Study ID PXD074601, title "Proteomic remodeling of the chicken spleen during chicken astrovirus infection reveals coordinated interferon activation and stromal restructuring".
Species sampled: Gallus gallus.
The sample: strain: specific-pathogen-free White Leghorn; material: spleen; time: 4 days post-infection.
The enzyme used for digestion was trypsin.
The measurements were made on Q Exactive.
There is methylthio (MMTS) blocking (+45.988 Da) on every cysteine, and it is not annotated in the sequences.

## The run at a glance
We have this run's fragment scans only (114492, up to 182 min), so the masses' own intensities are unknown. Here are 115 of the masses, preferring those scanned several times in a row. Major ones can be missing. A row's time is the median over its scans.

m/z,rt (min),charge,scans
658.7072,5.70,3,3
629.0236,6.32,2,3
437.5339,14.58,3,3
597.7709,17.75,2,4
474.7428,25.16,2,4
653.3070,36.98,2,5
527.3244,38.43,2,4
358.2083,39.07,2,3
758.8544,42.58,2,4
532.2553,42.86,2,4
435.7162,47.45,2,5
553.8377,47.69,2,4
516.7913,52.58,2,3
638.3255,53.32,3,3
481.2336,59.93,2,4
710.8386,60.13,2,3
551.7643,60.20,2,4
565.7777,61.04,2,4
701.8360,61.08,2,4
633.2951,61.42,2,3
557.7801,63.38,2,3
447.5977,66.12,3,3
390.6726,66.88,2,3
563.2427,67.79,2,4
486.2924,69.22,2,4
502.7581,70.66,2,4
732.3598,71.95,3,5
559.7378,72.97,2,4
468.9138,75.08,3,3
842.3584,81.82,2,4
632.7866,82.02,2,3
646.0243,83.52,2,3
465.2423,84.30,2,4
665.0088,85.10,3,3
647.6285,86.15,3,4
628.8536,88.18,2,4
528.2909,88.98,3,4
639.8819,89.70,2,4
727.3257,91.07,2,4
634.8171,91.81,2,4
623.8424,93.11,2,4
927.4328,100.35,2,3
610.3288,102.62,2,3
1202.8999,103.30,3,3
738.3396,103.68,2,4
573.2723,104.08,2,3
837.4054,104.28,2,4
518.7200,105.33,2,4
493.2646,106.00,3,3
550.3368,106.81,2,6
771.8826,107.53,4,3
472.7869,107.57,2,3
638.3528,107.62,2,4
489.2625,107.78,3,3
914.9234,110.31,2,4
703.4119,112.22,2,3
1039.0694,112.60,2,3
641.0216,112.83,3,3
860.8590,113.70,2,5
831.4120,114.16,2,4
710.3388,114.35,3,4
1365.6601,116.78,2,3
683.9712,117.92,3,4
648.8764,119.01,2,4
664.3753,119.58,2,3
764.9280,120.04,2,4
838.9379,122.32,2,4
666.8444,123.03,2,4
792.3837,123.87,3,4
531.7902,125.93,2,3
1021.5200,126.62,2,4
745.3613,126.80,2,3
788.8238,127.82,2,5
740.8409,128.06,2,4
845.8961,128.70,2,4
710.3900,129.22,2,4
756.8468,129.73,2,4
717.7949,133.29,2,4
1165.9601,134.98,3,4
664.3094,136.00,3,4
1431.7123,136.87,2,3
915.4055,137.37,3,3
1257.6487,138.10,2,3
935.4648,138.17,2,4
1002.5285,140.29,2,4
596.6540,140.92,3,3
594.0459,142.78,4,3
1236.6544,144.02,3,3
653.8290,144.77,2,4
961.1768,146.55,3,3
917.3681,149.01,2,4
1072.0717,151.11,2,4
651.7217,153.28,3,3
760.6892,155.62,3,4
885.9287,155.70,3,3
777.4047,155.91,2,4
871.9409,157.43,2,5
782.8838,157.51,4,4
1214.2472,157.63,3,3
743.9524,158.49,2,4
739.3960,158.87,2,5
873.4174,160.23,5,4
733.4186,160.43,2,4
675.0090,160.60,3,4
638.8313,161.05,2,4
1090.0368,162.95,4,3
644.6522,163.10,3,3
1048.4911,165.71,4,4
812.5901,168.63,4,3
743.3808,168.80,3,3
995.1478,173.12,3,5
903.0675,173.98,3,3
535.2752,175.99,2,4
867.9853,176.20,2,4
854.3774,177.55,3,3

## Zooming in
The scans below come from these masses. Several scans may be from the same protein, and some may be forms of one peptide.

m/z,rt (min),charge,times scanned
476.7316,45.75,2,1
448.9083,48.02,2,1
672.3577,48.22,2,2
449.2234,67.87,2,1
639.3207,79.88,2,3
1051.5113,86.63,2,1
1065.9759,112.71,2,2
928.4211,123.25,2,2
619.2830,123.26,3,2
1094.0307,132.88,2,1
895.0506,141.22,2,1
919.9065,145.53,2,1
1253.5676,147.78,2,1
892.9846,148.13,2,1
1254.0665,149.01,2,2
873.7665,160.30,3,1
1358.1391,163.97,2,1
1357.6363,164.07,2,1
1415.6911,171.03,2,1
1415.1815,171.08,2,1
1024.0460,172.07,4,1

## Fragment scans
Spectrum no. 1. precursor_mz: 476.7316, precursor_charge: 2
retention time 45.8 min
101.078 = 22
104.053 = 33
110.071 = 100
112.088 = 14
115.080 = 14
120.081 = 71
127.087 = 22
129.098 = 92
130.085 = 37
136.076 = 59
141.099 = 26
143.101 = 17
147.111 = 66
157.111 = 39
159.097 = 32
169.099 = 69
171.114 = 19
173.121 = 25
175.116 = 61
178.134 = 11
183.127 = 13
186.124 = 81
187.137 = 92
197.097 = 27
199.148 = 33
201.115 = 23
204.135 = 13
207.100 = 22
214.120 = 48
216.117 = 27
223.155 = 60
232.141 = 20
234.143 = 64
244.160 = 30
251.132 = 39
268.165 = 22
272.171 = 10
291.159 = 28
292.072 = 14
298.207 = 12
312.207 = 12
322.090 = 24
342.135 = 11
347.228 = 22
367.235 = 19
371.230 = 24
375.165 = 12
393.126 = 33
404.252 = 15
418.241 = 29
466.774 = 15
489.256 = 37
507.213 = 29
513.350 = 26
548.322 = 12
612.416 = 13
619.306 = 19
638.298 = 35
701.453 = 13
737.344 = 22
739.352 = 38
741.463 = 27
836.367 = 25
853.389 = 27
Identified fragments: y1 +K at 147.111, y2 +S at 234.143, y3 +I at 347.228, y6 +CAA at 638.298, y7 +T at 739.352, y8 +N at 853.389, b2 +VN at 214.120, y1-NH3 at 130.085, y8-NH3 at 836.367, a2 at 186.124, int(TCA) at 322.090, int(TCAA) at 393.126
Possible sequences:
* VNTCAAISK: 0.99
From: IQ motif containing GTPase activating protein 3 (IQGAP1, A0A8V0WZC4)

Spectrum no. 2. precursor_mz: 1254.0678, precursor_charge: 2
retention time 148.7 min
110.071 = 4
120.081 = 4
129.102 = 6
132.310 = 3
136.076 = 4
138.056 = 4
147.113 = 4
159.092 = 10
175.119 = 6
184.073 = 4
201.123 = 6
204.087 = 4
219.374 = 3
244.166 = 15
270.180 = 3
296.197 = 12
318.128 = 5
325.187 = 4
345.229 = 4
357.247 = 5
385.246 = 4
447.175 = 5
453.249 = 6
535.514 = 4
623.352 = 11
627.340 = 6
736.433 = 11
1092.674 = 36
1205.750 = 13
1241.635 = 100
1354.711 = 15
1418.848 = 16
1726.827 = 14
Identified fragments: y1 +R at 175.119, y3 +GL at 345.229, y11 at 1241.635, y12 +L at 1354.711, y15 +NEE at 1726.827, b2 +WM at 318.128, b3 +E at 447.175, immonium W at 159.092
Possible sequences:
* WMEACLNEELPPTTELEEGLR via the M+1 peak: 0.90
From: IQ motif containing GTPase activating protein 3 (IQGAP1, A0A8V0WZC4)

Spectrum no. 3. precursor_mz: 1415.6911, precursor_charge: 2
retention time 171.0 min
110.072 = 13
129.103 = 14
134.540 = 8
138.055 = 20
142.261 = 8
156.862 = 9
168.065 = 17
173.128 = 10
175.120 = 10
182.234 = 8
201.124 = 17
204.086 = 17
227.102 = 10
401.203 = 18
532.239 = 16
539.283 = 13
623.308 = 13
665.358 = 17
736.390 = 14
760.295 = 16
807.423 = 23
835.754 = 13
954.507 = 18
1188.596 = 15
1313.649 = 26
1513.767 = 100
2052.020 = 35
Identified fragments: y5 at 665.358, y6 +A at 736.390, y7 +A at 807.423, y8 +F at 954.507, y10 +YA at 1188.596, y13 +PEV at 1513.767, y18 at 2052.020, b2 +TV at 201.124, b4 +AE at 401.203, b5 +M at 532.239, y1-H2O at 129.103, b7-NH3 at 760.295, a2 at 173.128, int(PE) at 227.102, int(PEAQL) at 539.283
Possible sequences:
* TVAEMMNPEAQLPEVYAFAANLYQK via the M+2 peak: 0.90
From: IQ motif containing GTPase activating protein 3 (IQGAP1, A0A8V0WZC4)

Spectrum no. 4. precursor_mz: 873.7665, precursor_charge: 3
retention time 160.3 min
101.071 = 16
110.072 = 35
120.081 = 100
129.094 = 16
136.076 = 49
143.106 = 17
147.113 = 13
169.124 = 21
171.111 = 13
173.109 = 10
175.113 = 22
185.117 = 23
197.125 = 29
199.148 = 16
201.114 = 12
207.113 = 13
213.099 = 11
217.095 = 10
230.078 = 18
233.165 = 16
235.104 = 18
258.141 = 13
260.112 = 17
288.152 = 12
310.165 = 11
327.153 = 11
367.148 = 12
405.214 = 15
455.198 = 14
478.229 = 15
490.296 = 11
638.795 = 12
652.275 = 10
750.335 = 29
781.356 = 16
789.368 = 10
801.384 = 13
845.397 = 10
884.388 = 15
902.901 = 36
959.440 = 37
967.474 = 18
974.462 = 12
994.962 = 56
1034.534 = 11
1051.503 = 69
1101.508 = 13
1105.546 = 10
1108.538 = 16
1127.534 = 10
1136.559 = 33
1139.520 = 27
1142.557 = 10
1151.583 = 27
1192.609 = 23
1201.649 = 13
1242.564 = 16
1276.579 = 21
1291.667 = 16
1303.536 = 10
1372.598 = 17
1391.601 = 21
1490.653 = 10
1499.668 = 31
Identified fragments: y9 at 967.474, y11 +GD at 1139.520, y12 +H at 1276.579, y12²⁺ at 638.795, y13 +D at 1391.601, y14 +V at 1490.653, y15²⁺ +A at 781.356, y17²⁺ +NE at 902.901, y18²⁺ +I at 959.440, y19²⁺ +A at 994.962, y20²⁺ +L at 1051.503, y22²⁺ +GI at 1136.559, b2 +FS at 235.104, b4 +LG at 405.214, y22-H2O²⁺ at 1127.534, b2-H2O at 217.095, a2 at 207.113, int(LG) at 171.111, immonium H at 110.072, immonium F at 120.081
Possible sequences:
* FSLGILAINEAVDHGDTGCTLSALR: 0.99
From: IQ motif containing GTPase activating protein 3 (IQGAP1, A0A8V0WZC4)

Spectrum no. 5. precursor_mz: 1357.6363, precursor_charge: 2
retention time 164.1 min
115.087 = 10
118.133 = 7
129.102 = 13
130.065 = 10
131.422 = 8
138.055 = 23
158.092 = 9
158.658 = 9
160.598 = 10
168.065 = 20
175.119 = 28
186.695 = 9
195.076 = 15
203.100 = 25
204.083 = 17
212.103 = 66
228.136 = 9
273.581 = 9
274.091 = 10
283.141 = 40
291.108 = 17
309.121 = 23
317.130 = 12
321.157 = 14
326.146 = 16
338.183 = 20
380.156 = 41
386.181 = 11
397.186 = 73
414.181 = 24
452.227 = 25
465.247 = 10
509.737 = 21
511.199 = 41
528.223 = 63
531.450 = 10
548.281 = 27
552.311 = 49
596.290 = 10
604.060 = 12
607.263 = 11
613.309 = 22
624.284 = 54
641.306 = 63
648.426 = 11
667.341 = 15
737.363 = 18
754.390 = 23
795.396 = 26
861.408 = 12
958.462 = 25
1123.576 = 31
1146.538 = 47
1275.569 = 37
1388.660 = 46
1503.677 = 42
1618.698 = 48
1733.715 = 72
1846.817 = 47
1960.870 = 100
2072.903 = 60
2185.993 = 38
Identified fragments: y1 +R at 175.119, y2 +Y at 338.183, y4 +TL at 552.311, y5 +D at 667.341, y6 +Q at 795.396, y7 +Y at 958.462, y9 +ST at 1146.538, y10 +E at 1275.569, y11 +L at 1388.660, y12 +D at 1503.677, y13 +D at 1618.698, y15 +LD at 1846.817, y16 +N at 1960.870, b2 +NP at 212.103, b3 +N at 326.146, b4 +A at 397.186, b5 +M at 528.223, b6 +L at 641.306, b7 +I at 754.390, y1-NH3 at 158.092, y2-NH3 at 321.157, b2-NH3 at 195.076, b3-NH3 at 309.121, b4-NH3 at 380.156, b5-NH3 at 511.199, b6-NH3 at 624.284, b7-NH3 at 737.363, a6 at 613.309, int(IN) at 228.136, int(PNA) at 283.141, int(NAM) at 317.130, int(PNAM) at 414.181
Possible sequences:
* NPNAMLINLDDDLESTYQDTLYR: 0.99
From: IQ motif containing GTPase activating protein 3 (IQGAP1, A0A8V0WZC4)

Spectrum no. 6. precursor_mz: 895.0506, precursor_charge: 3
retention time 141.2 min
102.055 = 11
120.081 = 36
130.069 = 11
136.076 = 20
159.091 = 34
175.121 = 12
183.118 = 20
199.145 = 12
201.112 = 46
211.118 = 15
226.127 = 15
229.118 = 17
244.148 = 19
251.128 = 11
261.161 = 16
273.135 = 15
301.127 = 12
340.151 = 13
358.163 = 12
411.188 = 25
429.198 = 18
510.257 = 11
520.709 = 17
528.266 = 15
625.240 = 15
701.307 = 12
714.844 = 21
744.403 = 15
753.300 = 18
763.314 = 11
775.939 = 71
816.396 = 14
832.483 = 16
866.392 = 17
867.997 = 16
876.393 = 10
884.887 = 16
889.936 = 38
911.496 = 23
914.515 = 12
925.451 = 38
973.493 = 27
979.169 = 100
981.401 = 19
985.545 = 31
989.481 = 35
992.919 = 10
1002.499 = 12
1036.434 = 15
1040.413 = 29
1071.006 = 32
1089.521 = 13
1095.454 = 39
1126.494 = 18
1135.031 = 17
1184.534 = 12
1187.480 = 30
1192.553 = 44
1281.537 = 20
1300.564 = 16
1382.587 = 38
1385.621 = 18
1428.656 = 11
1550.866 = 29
Identified fragments: y1 +R at 175.121, y5 at 625.240, y6 +Q at 753.300, y7 +I at 866.392, y8 +D at 981.401, y9 +N at 1095.454, y10 +W at 1281.537, y11 +T at 1382.587, b9 at 1040.413, b9²⁺ at 520.709, b10 +F at 1187.480, b11 +I at 1300.564, b12²⁺ +T at 701.307, immonium E at 102.055, immonium F at 120.081, immonium W at 159.091
Possible sequences:
* AQMHAEENEFITWNDIQSCVDR via the M+1 peak: 0.90
From: IQ motif containing GTPase activating protein 3 (IQGAP1, A0A8V0WZC4)

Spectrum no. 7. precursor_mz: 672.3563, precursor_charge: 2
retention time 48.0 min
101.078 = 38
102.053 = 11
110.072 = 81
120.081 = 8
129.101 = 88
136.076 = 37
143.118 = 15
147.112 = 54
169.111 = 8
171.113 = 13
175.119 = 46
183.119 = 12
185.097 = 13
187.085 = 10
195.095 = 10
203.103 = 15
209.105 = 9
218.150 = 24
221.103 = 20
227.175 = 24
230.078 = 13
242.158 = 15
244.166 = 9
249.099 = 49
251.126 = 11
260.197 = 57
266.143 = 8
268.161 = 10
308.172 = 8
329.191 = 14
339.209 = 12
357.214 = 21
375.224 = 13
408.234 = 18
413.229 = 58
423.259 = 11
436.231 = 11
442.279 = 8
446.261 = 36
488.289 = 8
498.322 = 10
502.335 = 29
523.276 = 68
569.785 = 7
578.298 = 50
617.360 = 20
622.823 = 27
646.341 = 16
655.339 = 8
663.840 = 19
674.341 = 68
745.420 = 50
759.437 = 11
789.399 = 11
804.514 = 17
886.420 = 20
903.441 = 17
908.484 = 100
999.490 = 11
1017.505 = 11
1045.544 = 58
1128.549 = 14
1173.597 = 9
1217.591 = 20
Identified fragments: y1 +R at 175.119, y4 +TLL at 502.335, y5 +D at 617.360, y6 +Q at 745.420, y7 +Y at 908.484, y8 +H at 1045.544, y8²⁺ at 523.276, y9 +Q at 1173.597, y10²⁺ +A at 622.823, b2 +VA at 171.113, b4 +QH at 436.231, y9-H2O²⁺ at 578.298, a2 at 143.118, a4 at 408.234, precursor-NH3²⁺ at 663.840, immonium H at 110.072, immonium Y at 136.076
Possible sequences:
* VAQHYQDTLLR: 0.99
From: IQ motif containing GTPase activating protein 3 (IQGAP1, A0A8V0WZC4)

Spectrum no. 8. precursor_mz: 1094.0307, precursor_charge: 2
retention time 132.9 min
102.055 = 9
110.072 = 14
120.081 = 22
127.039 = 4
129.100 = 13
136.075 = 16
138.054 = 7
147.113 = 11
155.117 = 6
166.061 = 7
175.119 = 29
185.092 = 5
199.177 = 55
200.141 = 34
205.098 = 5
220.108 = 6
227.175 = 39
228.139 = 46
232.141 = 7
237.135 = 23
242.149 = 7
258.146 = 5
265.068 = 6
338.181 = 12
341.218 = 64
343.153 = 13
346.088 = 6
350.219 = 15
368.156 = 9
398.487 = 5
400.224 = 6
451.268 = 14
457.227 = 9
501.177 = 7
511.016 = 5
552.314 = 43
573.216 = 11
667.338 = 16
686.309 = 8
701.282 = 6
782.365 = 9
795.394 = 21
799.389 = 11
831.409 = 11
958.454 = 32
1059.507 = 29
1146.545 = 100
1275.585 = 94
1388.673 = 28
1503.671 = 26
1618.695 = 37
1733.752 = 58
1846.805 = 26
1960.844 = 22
Relative to scan 5, the neutral mass is about 527.21 Da lighter. Recurring here: that scan's y7, y9, y10, y11, y12, y13, y15 and y16. Shifted by that mass: that scan's b7 to 227.175 (b2 here).
Identified fragments: y1 +R at 175.119, y2 +Y at 338.181, y3 +L at 451.268, y4 +T at 552.314, y5 +D at 667.338, y6 +Q at 795.394, y7 +Y at 958.454, y8 +T at 1059.507, y9 +S at 1146.545, y10 +E at 1275.585, y11 +L at 1388.673, y12 +D at 1503.671, y13 +D at 1618.695, y14 +D at 1733.752, y15 +L at 1846.805, y16 +N at 1960.844, b2 +LI at 227.175, b3 +N at 341.218, b7 at 799.389, b7-NH3 at 782.365, a2 at 199.177, int(DDD) at 346.088, immonium E at 102.055, immonium Y at 136.075
Possible sequences:
* LINLDDDLESTYQDTLYR: 0.99
From: IQ motif containing GTPase activating protein 3 (IQGAP1, A0A8V0WZC4)

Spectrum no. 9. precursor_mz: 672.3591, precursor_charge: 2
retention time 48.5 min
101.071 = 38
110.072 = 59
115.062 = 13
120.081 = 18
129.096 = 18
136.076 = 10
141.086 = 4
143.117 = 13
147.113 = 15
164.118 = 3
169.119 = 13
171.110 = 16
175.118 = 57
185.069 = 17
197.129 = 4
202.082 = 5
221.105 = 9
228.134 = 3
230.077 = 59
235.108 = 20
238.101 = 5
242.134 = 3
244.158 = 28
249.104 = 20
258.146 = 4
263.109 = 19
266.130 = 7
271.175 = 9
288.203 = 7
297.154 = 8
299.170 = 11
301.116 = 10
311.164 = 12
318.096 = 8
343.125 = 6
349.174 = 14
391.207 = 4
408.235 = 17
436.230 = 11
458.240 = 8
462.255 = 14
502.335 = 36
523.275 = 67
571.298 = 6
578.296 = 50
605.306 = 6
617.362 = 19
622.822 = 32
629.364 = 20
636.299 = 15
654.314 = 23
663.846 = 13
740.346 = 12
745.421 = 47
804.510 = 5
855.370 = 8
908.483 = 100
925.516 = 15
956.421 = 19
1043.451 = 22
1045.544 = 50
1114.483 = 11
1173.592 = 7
Same precursor as scan 7. Shared peaks include scan 7's y4, y5, y6, y7, y8, y8²⁺, y9 and y10²⁺.
Identified fragments: y1 +R at 175.118, y2 +L at 288.203, y4 +TL at 502.335, y5 +D at 617.362, y6 +Q at 745.421, y7 +Y at 908.483, y8 +H at 1045.544, y8²⁺ at 523.275, y9 +Q at 1173.592, y10²⁺ +A at 622.822, b3 +VAQ at 299.170, b4 +H at 436.230, y9-H2O²⁺ at 578.296, a2 at 143.117, a3 at 271.175, a4 at 408.235, precursor-NH3²⁺ at 663.846, immonium Q at 101.071, immonium H at 110.072, immonium Y at 136.076
Possible sequences:
* VAQHYQDTLLR: 0.99
From: IQ motif containing GTPase activating protein 3 (IQGAP1, A0A8V0WZC4)

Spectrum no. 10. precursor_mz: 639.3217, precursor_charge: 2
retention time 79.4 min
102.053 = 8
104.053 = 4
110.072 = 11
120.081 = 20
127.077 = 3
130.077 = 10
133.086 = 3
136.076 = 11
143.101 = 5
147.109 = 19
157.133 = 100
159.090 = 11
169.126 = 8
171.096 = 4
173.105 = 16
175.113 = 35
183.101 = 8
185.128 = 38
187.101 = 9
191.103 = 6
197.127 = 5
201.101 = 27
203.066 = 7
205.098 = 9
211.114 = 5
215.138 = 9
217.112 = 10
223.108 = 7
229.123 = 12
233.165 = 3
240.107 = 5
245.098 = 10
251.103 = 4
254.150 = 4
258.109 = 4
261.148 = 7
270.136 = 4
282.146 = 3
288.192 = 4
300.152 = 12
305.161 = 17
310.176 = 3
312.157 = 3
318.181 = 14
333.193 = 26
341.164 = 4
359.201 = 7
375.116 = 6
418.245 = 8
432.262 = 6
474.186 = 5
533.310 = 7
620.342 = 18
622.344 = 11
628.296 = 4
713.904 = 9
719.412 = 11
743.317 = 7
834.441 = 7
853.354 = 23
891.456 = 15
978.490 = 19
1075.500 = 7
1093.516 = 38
Identified fragments: y2 +WK at 333.193, y3 +V at 432.262, y4 +T at 533.310, y5 +S at 620.342, y6 +V at 719.412, y7 +D at 834.441, y8 +G at 891.456, y9 +S at 978.490, y10 +D at 1093.516, b2 +AL at 185.128, b3 +D at 300.152, y10-H2O at 1075.500, b3-H2O at 282.146, a2 at 157.133, int(DS) at 203.066, int(DSGD) at 375.116, immonium W at 159.090
Possible sequences:
* ALDSGDVSTVWK: 0.99
From: IQ motif containing GTPase activating protein 3 (IQGAP1, A0A8V0WZC4)

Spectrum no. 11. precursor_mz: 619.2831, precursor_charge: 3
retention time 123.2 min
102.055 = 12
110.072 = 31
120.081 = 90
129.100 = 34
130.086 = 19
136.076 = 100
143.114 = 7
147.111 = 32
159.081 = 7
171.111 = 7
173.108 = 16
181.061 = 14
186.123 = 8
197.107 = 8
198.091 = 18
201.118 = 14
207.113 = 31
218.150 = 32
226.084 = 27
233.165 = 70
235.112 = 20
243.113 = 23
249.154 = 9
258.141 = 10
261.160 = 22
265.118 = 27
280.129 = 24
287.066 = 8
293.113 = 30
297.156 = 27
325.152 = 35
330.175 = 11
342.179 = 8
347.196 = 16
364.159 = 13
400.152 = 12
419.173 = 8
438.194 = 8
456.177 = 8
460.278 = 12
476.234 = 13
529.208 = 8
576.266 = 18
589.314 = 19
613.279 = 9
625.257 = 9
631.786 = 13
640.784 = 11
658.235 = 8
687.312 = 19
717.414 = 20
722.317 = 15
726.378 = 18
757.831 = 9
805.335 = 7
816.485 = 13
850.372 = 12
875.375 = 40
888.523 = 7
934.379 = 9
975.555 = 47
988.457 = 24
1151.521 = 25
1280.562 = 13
Identified fragments: y1 +K at 147.111, y2 +A at 218.150, y3 +E at 347.196, y4 +E at 476.234, y5 +L at 589.314, y6 +H at 726.378, y7 +C at 875.375, y7²⁺ at 438.194, y8 +L at 988.457, y9 +Y at 1151.521, y10 +E at 1280.562, y10²⁺ at 640.784, y11²⁺ +Y at 722.317, y12²⁺ +A at 757.831, b2 +QN at 243.113, b3 +V at 342.179, y1-NH3 at 130.086, y10-H2O²⁺ at 631.786, b2-NH3 at 226.084, b3-NH3 at 325.152, b6-H2O at 687.312, b7-H2O at 850.372, b10-H2O²⁺ at 625.257, precursor-H2O³⁺ at 613.279, int(VA) at 171.111, int(YE-CO) at 265.118, int(YE) at 293.113, int(YEY) at 456.177, immonium E at 102.055, immonium H at 110.072, immonium Y at 136.076
Possible sequences:
* QNVAYEYLCHLEEAK: 0.99
From: IQ motif containing GTPase activating protein 3 (IQGAP1, A0A8V0WZC4)
Likely co-fragmented peptide: FLSAVSAVLAEK, 2+, precursor 617.86. Ions: b2 at 261.160, y4 at 460.278, y7 at 717.414, y8 at 816.485, b9 at 888.523

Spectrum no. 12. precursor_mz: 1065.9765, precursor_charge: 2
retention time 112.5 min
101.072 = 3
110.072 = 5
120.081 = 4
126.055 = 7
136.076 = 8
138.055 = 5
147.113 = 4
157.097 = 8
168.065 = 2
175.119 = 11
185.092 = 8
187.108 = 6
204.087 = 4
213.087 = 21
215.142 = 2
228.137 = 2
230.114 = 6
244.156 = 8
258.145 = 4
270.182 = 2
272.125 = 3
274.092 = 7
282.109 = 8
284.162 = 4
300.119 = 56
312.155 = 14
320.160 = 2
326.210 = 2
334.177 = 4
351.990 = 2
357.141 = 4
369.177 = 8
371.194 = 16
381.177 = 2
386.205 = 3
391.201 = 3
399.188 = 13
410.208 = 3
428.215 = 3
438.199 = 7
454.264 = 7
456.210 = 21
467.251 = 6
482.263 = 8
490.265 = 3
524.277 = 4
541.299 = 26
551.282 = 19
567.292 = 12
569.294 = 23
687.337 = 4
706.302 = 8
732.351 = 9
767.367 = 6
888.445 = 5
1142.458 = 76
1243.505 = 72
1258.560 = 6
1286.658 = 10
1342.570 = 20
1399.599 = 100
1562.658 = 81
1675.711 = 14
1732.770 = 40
Identified fragments: y1 +R at 175.119, y4 +TYQ at 567.292, y6 +AE at 767.367, y9 +PEC at 1142.458, y10 +T at 1243.505, y11 +V at 1342.570, y12 +G at 1399.599, y13 +Y at 1562.658, y15 +GL at 1732.770, b2 +SP at 185.092, b3 +D at 300.119, b4 +V at 399.188, b5 +G at 456.210, b6 +L at 569.294, b7 +Y at 732.351, b9 +GV at 888.445, b3-H2O at 282.109, b4-H2O at 381.177, b5-H2O at 438.199, b6-H2O at 551.282, a2 at 157.097, a3 at 272.125, a4 at 371.194, a5 at 428.215, a6 at 541.299, int(PD) at 213.087, int(GVT) at 258.145, int(VGL) at 270.182, int(PDV) at 312.155, int(YGV) at 320.160, int(GLY) at 334.177, int(PDVG) at 369.177, int(GLYG) at 391.201, int(PDVGL) at 482.263, immonium Q at 101.072, immonium Y at 136.076
Possible sequences:
* SPDVGLYGVTPECAETYQR: 0.99
From: IQ motif containing GTPase activating protein 3 (IQGAP1, A0A8V0WZC4)

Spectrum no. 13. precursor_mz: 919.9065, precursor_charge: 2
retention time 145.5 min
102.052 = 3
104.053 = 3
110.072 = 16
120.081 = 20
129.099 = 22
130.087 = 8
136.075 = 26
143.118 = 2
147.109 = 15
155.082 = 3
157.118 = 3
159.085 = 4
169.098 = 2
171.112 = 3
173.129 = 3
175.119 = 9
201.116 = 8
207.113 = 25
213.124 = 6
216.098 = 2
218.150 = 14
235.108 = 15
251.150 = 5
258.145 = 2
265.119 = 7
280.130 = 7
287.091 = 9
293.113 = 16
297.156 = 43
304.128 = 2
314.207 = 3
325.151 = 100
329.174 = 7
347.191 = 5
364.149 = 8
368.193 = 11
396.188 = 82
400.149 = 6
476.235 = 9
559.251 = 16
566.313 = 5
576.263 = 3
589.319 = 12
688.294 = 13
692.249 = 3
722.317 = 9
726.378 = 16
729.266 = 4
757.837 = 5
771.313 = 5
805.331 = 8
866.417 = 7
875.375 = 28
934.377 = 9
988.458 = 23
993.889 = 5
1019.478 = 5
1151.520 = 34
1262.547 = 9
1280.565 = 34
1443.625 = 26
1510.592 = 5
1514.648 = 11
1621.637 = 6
Compared with scan 11, the neutral mass is about 17.03 Da lighter. The peaks in common include that scan's y5, y6, y7, y8, y9, y10, y11²⁺ and y12²⁺. Shifted by that mass: scan 11's b3 to 325.151.
Identified fragments: y2 +AK at 218.150, y3 +E at 347.191, y4 +E at 476.235, y5 +L at 589.319, y6 +H at 726.378, y7 +C at 875.375, y8 +L at 988.458, y9 +Y at 1151.520, y9²⁺ at 576.263, y10 +E at 1280.565, y11 +Y at 1443.625, y11²⁺ at 722.317, y12²⁺ +A at 757.837, b3 +(-17.03)-QNV at 325.151, b4 +A at 396.188, b5 +Y at 559.251, b6 +E at 688.294, y1-NH3 at 130.087, y10-H2O at 1262.547, a3 at 297.156, a4 at 368.193, int(VA-CO) at 143.118, int(VA) at 171.112, int(AY-CO) at 207.113, int(AY) at 235.108, int(HL) at 251.150, int(YE-CO) at 265.119, int(YE) at 293.113, int(AYE) at 364.149, int(LCH) at 400.149, immonium H at 110.072, immonium Y at 136.075
Possible sequences:
* (-17.03)-QNVAYEYLCHLEEAK: 0.99
From: IQ motif containing GTPase activating protein 3 (IQGAP1, A0A8V0WZC4)

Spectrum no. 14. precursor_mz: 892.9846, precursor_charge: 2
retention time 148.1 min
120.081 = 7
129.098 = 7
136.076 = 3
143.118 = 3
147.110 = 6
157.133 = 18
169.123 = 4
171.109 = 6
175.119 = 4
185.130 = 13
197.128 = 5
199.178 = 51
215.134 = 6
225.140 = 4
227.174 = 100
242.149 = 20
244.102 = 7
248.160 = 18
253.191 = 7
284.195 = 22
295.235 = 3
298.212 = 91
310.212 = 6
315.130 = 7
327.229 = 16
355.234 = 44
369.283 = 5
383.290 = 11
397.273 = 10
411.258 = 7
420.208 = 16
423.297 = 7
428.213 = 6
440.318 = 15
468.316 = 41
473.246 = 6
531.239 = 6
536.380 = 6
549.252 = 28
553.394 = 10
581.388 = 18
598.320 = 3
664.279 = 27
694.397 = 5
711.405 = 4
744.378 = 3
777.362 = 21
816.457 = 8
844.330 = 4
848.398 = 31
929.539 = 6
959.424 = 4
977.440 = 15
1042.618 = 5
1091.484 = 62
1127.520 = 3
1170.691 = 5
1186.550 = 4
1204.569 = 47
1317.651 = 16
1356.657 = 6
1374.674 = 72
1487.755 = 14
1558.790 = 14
Identified fragments: y2 +TK at 248.160, y4 +GD at 420.208, y5 +E at 549.252, y6 +D at 664.279, y7 +L at 777.362, y8 +A at 848.398, y9 +E at 977.440, y10 +N at 1091.484, y11 +I at 1204.569, y12 +L at 1317.651, y13 +G at 1374.674, y14 +I at 1487.755, y14²⁺ at 744.378, y15 +A at 1558.790, b2 +IL at 227.174, b3 +A at 298.212, b5 +IG at 468.316, y5-H2O at 531.239, y9-H2O at 959.424, y11-H2O at 1186.550, y13-H2O at 1356.657, a2 at 199.178, int(LA-CO) at 157.133, int(LA) at 185.130, int(AIG) at 242.149, int(IGL) at 284.195, int(NEA) at 315.130, int(LAIG) at 355.234, int(INEA) at 428.213
Possible sequences:
* ILAIGLINEALDEGDTK: 0.99
From: IQ motif containing GTPase activating protein 3 (IQGAP1, A0A8V0WZC4)

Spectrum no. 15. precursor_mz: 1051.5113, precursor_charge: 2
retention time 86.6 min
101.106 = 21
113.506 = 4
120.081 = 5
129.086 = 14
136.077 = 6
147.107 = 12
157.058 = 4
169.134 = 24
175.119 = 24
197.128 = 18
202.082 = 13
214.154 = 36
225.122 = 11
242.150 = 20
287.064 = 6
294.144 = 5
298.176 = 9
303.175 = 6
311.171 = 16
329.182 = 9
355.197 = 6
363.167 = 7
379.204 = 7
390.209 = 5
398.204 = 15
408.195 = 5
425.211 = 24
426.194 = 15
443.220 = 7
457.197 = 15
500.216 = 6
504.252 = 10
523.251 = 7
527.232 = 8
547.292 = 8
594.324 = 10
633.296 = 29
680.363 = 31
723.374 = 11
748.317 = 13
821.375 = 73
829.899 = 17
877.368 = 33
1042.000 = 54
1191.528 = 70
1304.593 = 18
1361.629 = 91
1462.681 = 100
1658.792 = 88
Identified fragments: y1 +R at 175.119, y2 +Q at 303.175, y3 +S at 390.209, y4 +N at 504.252, y5 +E at 633.296, y6 +D at 748.317, y7 +E at 877.368, y10 +TNV at 1191.528, y11 +L at 1304.593, y12 +G at 1361.629, y13 +T at 1462.681, y15 +PV at 1658.792, y15²⁺ at 829.899, b2 +QL at 242.150, b3 +S at 329.182, b4 +N at 443.220, y15-NH3²⁺ at 821.375, b2-NH3 at 225.122, b3-H2O at 311.171, b4-H2O at 425.211, b4-NH3 at 426.194, b5-NH3 at 523.251, b7-NH3 at 723.374, a2 at 214.154, precursor-H2O²⁺ at 1042.000, int(PV-CO) at 169.134, int(PV) at 197.128, int(SN) at 202.082, int(PVT) at 298.176, int(PVTG) at 355.197, int(SNPV) at 398.204
Possible sequences:
* QLSNPVTGLTNVEDENSQR via the M+1 peak: 0.99
From: IQ motif containing GTPase activating protein 3 (IQGAP1, A0A8V0WZC4)

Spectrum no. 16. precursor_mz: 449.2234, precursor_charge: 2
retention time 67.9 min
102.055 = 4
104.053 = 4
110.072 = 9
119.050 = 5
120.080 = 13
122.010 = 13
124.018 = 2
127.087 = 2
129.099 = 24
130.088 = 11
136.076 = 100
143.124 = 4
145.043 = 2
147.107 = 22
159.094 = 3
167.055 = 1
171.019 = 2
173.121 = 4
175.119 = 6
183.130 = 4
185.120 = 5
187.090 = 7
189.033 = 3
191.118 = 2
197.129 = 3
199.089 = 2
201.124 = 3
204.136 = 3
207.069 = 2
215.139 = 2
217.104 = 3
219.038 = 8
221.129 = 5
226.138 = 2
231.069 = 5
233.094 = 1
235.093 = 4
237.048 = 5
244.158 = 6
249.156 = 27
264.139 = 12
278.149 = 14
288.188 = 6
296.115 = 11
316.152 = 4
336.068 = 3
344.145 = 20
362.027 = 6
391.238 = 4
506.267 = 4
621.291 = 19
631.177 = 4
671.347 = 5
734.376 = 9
Identified fragments: y3 +LMK at 391.238, y4 +D at 506.267, y5 +D at 621.291, y6 +I at 734.376, y1-NH3 at 130.088, int(IDD) at 344.145, immonium M at 104.053, immonium Y at 136.076
Possible sequences:
* YIDDLMK: 0.99
From: IQ motif containing GTPase activating protein 3 (IQGAP1, A0A8V0WZC4)

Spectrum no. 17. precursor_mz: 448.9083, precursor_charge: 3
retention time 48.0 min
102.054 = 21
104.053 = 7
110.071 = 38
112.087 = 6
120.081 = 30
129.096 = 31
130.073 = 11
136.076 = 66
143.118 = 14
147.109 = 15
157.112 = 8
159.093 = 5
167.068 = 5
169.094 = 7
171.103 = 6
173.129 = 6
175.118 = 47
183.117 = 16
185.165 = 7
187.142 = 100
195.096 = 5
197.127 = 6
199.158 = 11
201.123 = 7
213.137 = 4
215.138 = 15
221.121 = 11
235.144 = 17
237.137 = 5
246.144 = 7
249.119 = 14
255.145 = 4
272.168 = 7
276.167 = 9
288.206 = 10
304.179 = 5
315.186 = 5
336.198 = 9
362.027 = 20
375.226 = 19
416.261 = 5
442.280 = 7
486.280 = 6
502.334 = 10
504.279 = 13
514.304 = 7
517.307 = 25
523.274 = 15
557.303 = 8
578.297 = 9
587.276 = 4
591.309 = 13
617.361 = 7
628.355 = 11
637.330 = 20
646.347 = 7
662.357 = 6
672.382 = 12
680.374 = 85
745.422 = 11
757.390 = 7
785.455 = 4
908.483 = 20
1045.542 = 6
Identified fragments: y1 +R at 175.118, y2 +L at 288.206, y4 +TL at 502.334, y5 +D at 617.361, y6 +Q at 745.422, y7 +Y at 908.483, y8 +H at 1045.542, y8²⁺ at 523.274, y9-H2O²⁺ at 578.297, a2 at 143.118, immonium H at 110.071, immonium R-NH3 at 112.087, immonium Y at 136.076
Possible sequences:
* VAQHYQDTLLR via the M+1 peak: 0.99
From: IQ motif containing GTPase activating protein 3 (IQGAP1, A0A8V0WZC4)

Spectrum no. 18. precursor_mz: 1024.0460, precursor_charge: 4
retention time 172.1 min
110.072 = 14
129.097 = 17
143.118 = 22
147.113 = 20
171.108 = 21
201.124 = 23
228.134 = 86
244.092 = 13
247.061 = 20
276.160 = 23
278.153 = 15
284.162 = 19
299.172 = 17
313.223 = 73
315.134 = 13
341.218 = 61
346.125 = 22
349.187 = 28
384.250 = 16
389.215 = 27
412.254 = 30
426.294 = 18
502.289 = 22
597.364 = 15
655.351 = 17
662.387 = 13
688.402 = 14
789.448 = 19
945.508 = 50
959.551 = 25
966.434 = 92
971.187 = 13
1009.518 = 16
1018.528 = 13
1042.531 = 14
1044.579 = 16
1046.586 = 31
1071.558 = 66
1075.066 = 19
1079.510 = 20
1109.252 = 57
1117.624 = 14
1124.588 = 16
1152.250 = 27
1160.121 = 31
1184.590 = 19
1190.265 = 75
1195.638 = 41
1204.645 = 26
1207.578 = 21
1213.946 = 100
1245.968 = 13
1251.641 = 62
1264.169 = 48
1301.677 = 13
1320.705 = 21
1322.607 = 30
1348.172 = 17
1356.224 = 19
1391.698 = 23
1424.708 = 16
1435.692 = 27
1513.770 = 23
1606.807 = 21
Identified fragments: y1 +K at 147.113, y2 +M at 278.153, y3 +A at 349.187, y6 +TLV at 662.387, y7²⁺ +D at 389.215, y9 +PA at 945.508, y10 +V at 1044.579, y12²⁺ +HQ at 655.351, y13 +D at 1424.708, y19²⁺ at 1018.528, y20²⁺ +I at 1075.066, y21²⁺ +V at 1124.588, y22²⁺ +A at 1160.121, y23²⁺ +A at 1195.638, y24²⁺ +H at 1264.169, y25²⁺ +L at 1320.705, y26²⁺ +A at 1356.224, y28³⁺ +EA at 971.187, y29²⁺ +D at 1513.770, y29³⁺ at 1009.518, y30³⁺ +V at 1042.531, y31²⁺ +S at 1606.807, y31³⁺ at 1071.558, y32³⁺ +L at 1109.252, y33³⁺ +E at 1152.250, y34³⁺ +N at 1190.265, y35³⁺ +A at 1213.946, y36³⁺ +L at 1251.641, b3 +IGG at 228.134, b4 +I at 341.218, a2 at 143.118, a4 at 313.223, int(LS) at 201.124, int(NE) at 244.092, int(LAN) at 299.172, int(ILAN) at 412.254, immonium H at 110.072
Possible sequences:
* IGGILANELSVDEAALHAAVIAINEAIDHQVPADTLVAMK: 0.99
From: IQ motif containing GTPase activating protein 3 (IQGAP1, A0A8V0WZC4)

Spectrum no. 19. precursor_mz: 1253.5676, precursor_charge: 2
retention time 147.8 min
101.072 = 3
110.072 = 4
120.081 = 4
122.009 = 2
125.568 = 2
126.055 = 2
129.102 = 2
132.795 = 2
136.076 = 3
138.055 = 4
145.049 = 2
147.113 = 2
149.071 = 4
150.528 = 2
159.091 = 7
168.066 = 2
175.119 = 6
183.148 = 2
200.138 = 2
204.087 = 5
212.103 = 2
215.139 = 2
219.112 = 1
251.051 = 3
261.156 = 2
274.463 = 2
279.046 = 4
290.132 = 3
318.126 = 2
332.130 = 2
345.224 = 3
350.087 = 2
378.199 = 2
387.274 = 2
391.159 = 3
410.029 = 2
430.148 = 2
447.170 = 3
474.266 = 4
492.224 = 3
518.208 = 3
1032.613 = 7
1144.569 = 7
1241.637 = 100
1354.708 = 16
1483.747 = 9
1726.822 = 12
Identified fragments: y1 +R at 175.119, y3 +GL at 345.224, y4 +E at 474.266, y10 at 1144.569, y11 +P at 1241.637, y12 +L at 1354.708, y13 +E at 1483.747, y15 +NE at 1726.822, b2 +WM at 318.126, b3 +E at 447.170, b4 +A at 518.208, a2 at 290.132, immonium W at 159.091
Possible sequences:
* WMEACLNEELPPTTELEEGLR: 0.99
From: IQ motif containing GTPase activating protein 3 (IQGAP1, A0A8V0WZC4)

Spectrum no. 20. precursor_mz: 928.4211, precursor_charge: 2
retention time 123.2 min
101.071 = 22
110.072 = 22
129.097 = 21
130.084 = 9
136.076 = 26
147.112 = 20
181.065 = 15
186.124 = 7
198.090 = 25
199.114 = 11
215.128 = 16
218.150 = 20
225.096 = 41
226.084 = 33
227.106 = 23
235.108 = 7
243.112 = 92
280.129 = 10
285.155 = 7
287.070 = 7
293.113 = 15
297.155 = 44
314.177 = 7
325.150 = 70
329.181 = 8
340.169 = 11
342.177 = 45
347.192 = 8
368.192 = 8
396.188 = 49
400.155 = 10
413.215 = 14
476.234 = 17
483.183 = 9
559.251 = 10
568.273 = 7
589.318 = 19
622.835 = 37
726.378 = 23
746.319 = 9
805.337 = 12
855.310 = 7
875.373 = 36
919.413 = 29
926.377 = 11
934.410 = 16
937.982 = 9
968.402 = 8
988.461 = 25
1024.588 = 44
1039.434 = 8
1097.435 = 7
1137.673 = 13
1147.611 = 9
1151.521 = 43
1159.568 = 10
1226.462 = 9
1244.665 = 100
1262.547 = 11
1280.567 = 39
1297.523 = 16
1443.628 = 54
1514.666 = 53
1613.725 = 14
The same neutral mass as scan 11, in a different charge state and at about the same time. The peaks in common include scan 11's y3, y4, y5, y6, y7, y8, y9 and y10.
Identified fragments: y1 +K at 147.112, y2 +A at 218.150, y3 +E at 347.192, y4 +E at 476.234, y5 +L at 589.318, y6 +H at 726.378, y7 +C at 875.373, y8 +L at 988.461, y9 +Y at 1151.521, y10 +E at 1280.567, y11 +Y at 1443.628, y12 +A at 1514.666, y13 +V at 1613.725, b2 +QN at 243.112, b3 +V at 342.177, b4 +A at 413.215, y1-NH3 at 130.084, y3-H2O at 329.181, y10-H2O at 1262.547, b2-H2O at 225.096, b2-NH3 at 226.084, b3-NH3 at 325.150, b4-NH3 at 396.188, b5-NH3 at 559.251, b12-H2O²⁺ at 746.319, a1 at 101.071, precursor-H2O²⁺ at 919.413, int(AY) at 235.108, int(NVA) at 285.155, int(YE) at 293.113, immonium H at 110.072, immonium Y at 136.076
Possible sequences:
* QNVAYEYLCHLEEAK: 0.99
From: IQ motif containing GTPase activating protein 3 (IQGAP1, A0A8V0WZC4)

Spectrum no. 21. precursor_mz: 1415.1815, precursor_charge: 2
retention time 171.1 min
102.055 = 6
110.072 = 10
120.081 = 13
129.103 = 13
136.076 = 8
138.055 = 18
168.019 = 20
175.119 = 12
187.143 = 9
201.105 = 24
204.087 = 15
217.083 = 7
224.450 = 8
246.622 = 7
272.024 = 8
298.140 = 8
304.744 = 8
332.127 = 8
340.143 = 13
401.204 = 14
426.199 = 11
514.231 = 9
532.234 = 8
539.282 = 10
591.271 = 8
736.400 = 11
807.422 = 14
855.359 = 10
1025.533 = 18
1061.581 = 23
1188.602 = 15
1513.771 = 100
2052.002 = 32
Identified fragments: y6 at 736.400, y7 +A at 807.422, y9 +AF at 1025.533, y10 +Y at 1188.602, y13 +PEV at 1513.771, b4 at 401.204, b5 +M at 532.234, y1-H2O at 129.103, b5-H2O at 514.231, int(PEA) at 298.140, int(AEM) at 332.127, int(PEAQ) at 426.199, int(PEAQL) at 539.282, immonium E at 102.055, immonium F at 120.081, immonium Y at 136.076
Possible sequences:
* TVAEMMNPEAQLPEVYAFAANLYQK via the M+1 peak: 0.60
* TVAEMMN(+0.98)PEAQLPEVYAFAANLYQK: 0.20
* TVAEMMNPEAQ(+0.98)LPEVYAFAANLYQK: 0.05
From: IQ motif containing GTPase activating protein 3 (IQGAP1, A0A8V0WZC4)

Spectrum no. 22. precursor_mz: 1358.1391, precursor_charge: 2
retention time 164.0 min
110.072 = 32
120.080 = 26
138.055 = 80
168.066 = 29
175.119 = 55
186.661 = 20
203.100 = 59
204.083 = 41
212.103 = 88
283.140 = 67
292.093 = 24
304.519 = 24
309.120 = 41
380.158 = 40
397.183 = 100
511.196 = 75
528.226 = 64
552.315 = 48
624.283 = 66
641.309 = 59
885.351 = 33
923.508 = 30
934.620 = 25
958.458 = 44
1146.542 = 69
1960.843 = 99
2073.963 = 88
Identified fragments: y1 +R at 175.119, y4 +TLY at 552.315, y7 +YQD at 958.458, y9 +ST at 1146.542, y17 at 2073.963, b2 +NP at 212.103, b4 +NA at 397.183, b5 +M at 528.226, b6 +L at 641.309, b3-NH3 at 309.120, b4-NH3 at 380.158, b5-NH3 at 511.196, b6-NH3 at 624.283, int(PNA) at 283.140
Possible sequences:
* NPNAMLINLDDDLESTYQDTLYR via the M+1 peak: 0.90
From: IQ motif containing GTPase activating protein 3 (IQGAP1, A0A8V0WZC4)

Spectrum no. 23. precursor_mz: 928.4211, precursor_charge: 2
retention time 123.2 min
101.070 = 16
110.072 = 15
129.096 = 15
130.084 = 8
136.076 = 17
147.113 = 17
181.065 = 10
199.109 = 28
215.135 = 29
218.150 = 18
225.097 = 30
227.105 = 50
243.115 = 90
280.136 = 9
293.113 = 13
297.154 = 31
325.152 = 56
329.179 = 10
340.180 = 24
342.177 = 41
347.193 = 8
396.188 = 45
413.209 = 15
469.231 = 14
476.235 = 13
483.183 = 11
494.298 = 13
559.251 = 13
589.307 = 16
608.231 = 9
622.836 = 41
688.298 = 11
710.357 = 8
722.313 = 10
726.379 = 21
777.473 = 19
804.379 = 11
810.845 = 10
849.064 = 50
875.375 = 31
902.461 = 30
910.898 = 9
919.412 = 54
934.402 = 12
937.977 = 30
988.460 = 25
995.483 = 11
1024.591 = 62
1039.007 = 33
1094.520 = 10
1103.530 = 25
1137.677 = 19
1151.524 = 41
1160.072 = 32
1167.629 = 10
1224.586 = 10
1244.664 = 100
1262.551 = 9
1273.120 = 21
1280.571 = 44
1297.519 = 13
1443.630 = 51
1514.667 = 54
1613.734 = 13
Same precursor as scan 20 and at about the same time. The peaks in common include that scan's y6, y7, y8, y9, y10, y11, y12 and y13.
Identified fragments: y1 +K at 147.113, y2 +A at 218.150, y3 +E at 347.193, y4 +E at 476.235, y6 +HL at 726.379, y7 +C at 875.375, y8 +L at 988.460, y9 +Y at 1151.524, y10 +E at 1280.571, y11 +Y at 1443.630, y11²⁺ at 722.313, y12 +A at 1514.667, y13 +V at 1613.734, b3 +QNV at 342.177, y1-NH3 at 130.084, y3-H2O at 329.179, y10-H2O at 1262.551, b2-H2O at 225.097, b3-NH3 at 325.152, b4-NH3 at 396.188, b5-NH3 at 559.251, b6-NH3 at 688.298, b13-H2O²⁺ at 810.845, a1 at 101.070, precursor-H2O²⁺ at 919.412, int(YE) at 293.113, immonium H at 110.072, immonium Y at 136.076
Possible sequences:
* QNVAYEYLCHLEEAK: 0.99
From: IQ motif containing GTPase activating protein 3 (IQGAP1, A0A8V0WZC4)

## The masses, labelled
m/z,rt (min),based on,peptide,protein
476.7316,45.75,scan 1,VNTCAAISK,IQGAP1
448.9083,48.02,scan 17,VAQHYQDTLLR via the M+1 peak,IQGAP1
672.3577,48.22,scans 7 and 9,VAQHYQDTLLR,IQGAP1
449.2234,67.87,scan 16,YIDDLMK,IQGAP1
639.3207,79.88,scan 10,ALDSGDVSTVWK,IQGAP1
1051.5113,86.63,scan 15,QLSNPVTGLTNVEDENSQR via the M+1 peak,IQGAP1
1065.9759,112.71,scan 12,SPDVGLYGVTPECAETYQR,IQGAP1
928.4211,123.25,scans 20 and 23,QNVAYEYLCHLEEAK,IQGAP1
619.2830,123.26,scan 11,QNVAYEYLCHLEEAK,IQGAP1
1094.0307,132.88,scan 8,LINLDDDLESTYQDTLYR,IQGAP1
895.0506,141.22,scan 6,AQMHAEENEFITWNDIQSCVDR via the M+1 peak,IQGAP1
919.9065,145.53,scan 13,(-17.03)-QNVAYEYLCHLEEAK,IQGAP1
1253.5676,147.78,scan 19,WMEACLNEELPPTTELEEGLR,IQGAP1
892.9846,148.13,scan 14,ILAIGLINEALDEGDTK,IQGAP1
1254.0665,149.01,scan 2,WMEACLNEELPPTTELEEGLR via the M+1 peak,IQGAP1
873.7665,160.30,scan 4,FSLGILAINEAVDHGDTGCTLSALR,IQGAP1
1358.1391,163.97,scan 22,NPNAMLINLDDDLESTYQDTLYR via the M+1 peak,IQGAP1
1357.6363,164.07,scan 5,NPNAMLINLDDDLESTYQDTLYR,IQGAP1
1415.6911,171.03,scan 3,TVAEMMNPEAQLPEVYAFAANLYQK via the M+2 peak,IQGAP1
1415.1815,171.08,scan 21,TVAEMMNPEAQLPEVYAFAANLYQK via the M+1 peak (uncertain),IQGAP1
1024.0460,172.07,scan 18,IGGILANELSVDEAALHAAVIAINEAIDHQVPADTLVAMK,IQGAP1

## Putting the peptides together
- Scans 1, 2, 3, 4, 5, 6, 7, 8, 9, 10, 11, 12, 13, 14, 15, 16, 17, 18, 19, 20, 21, 22 and 23: 15 peptides of IQ motif containing GTPase activating protein 3 (IQGAP1, A0A8V0WZC4). These scans cover residues 67-81, 83-103, 232-294, 335-343, 439-463, 498-535, 538-559, 571-587, 607-617 and 655-698 of its 1689 residues.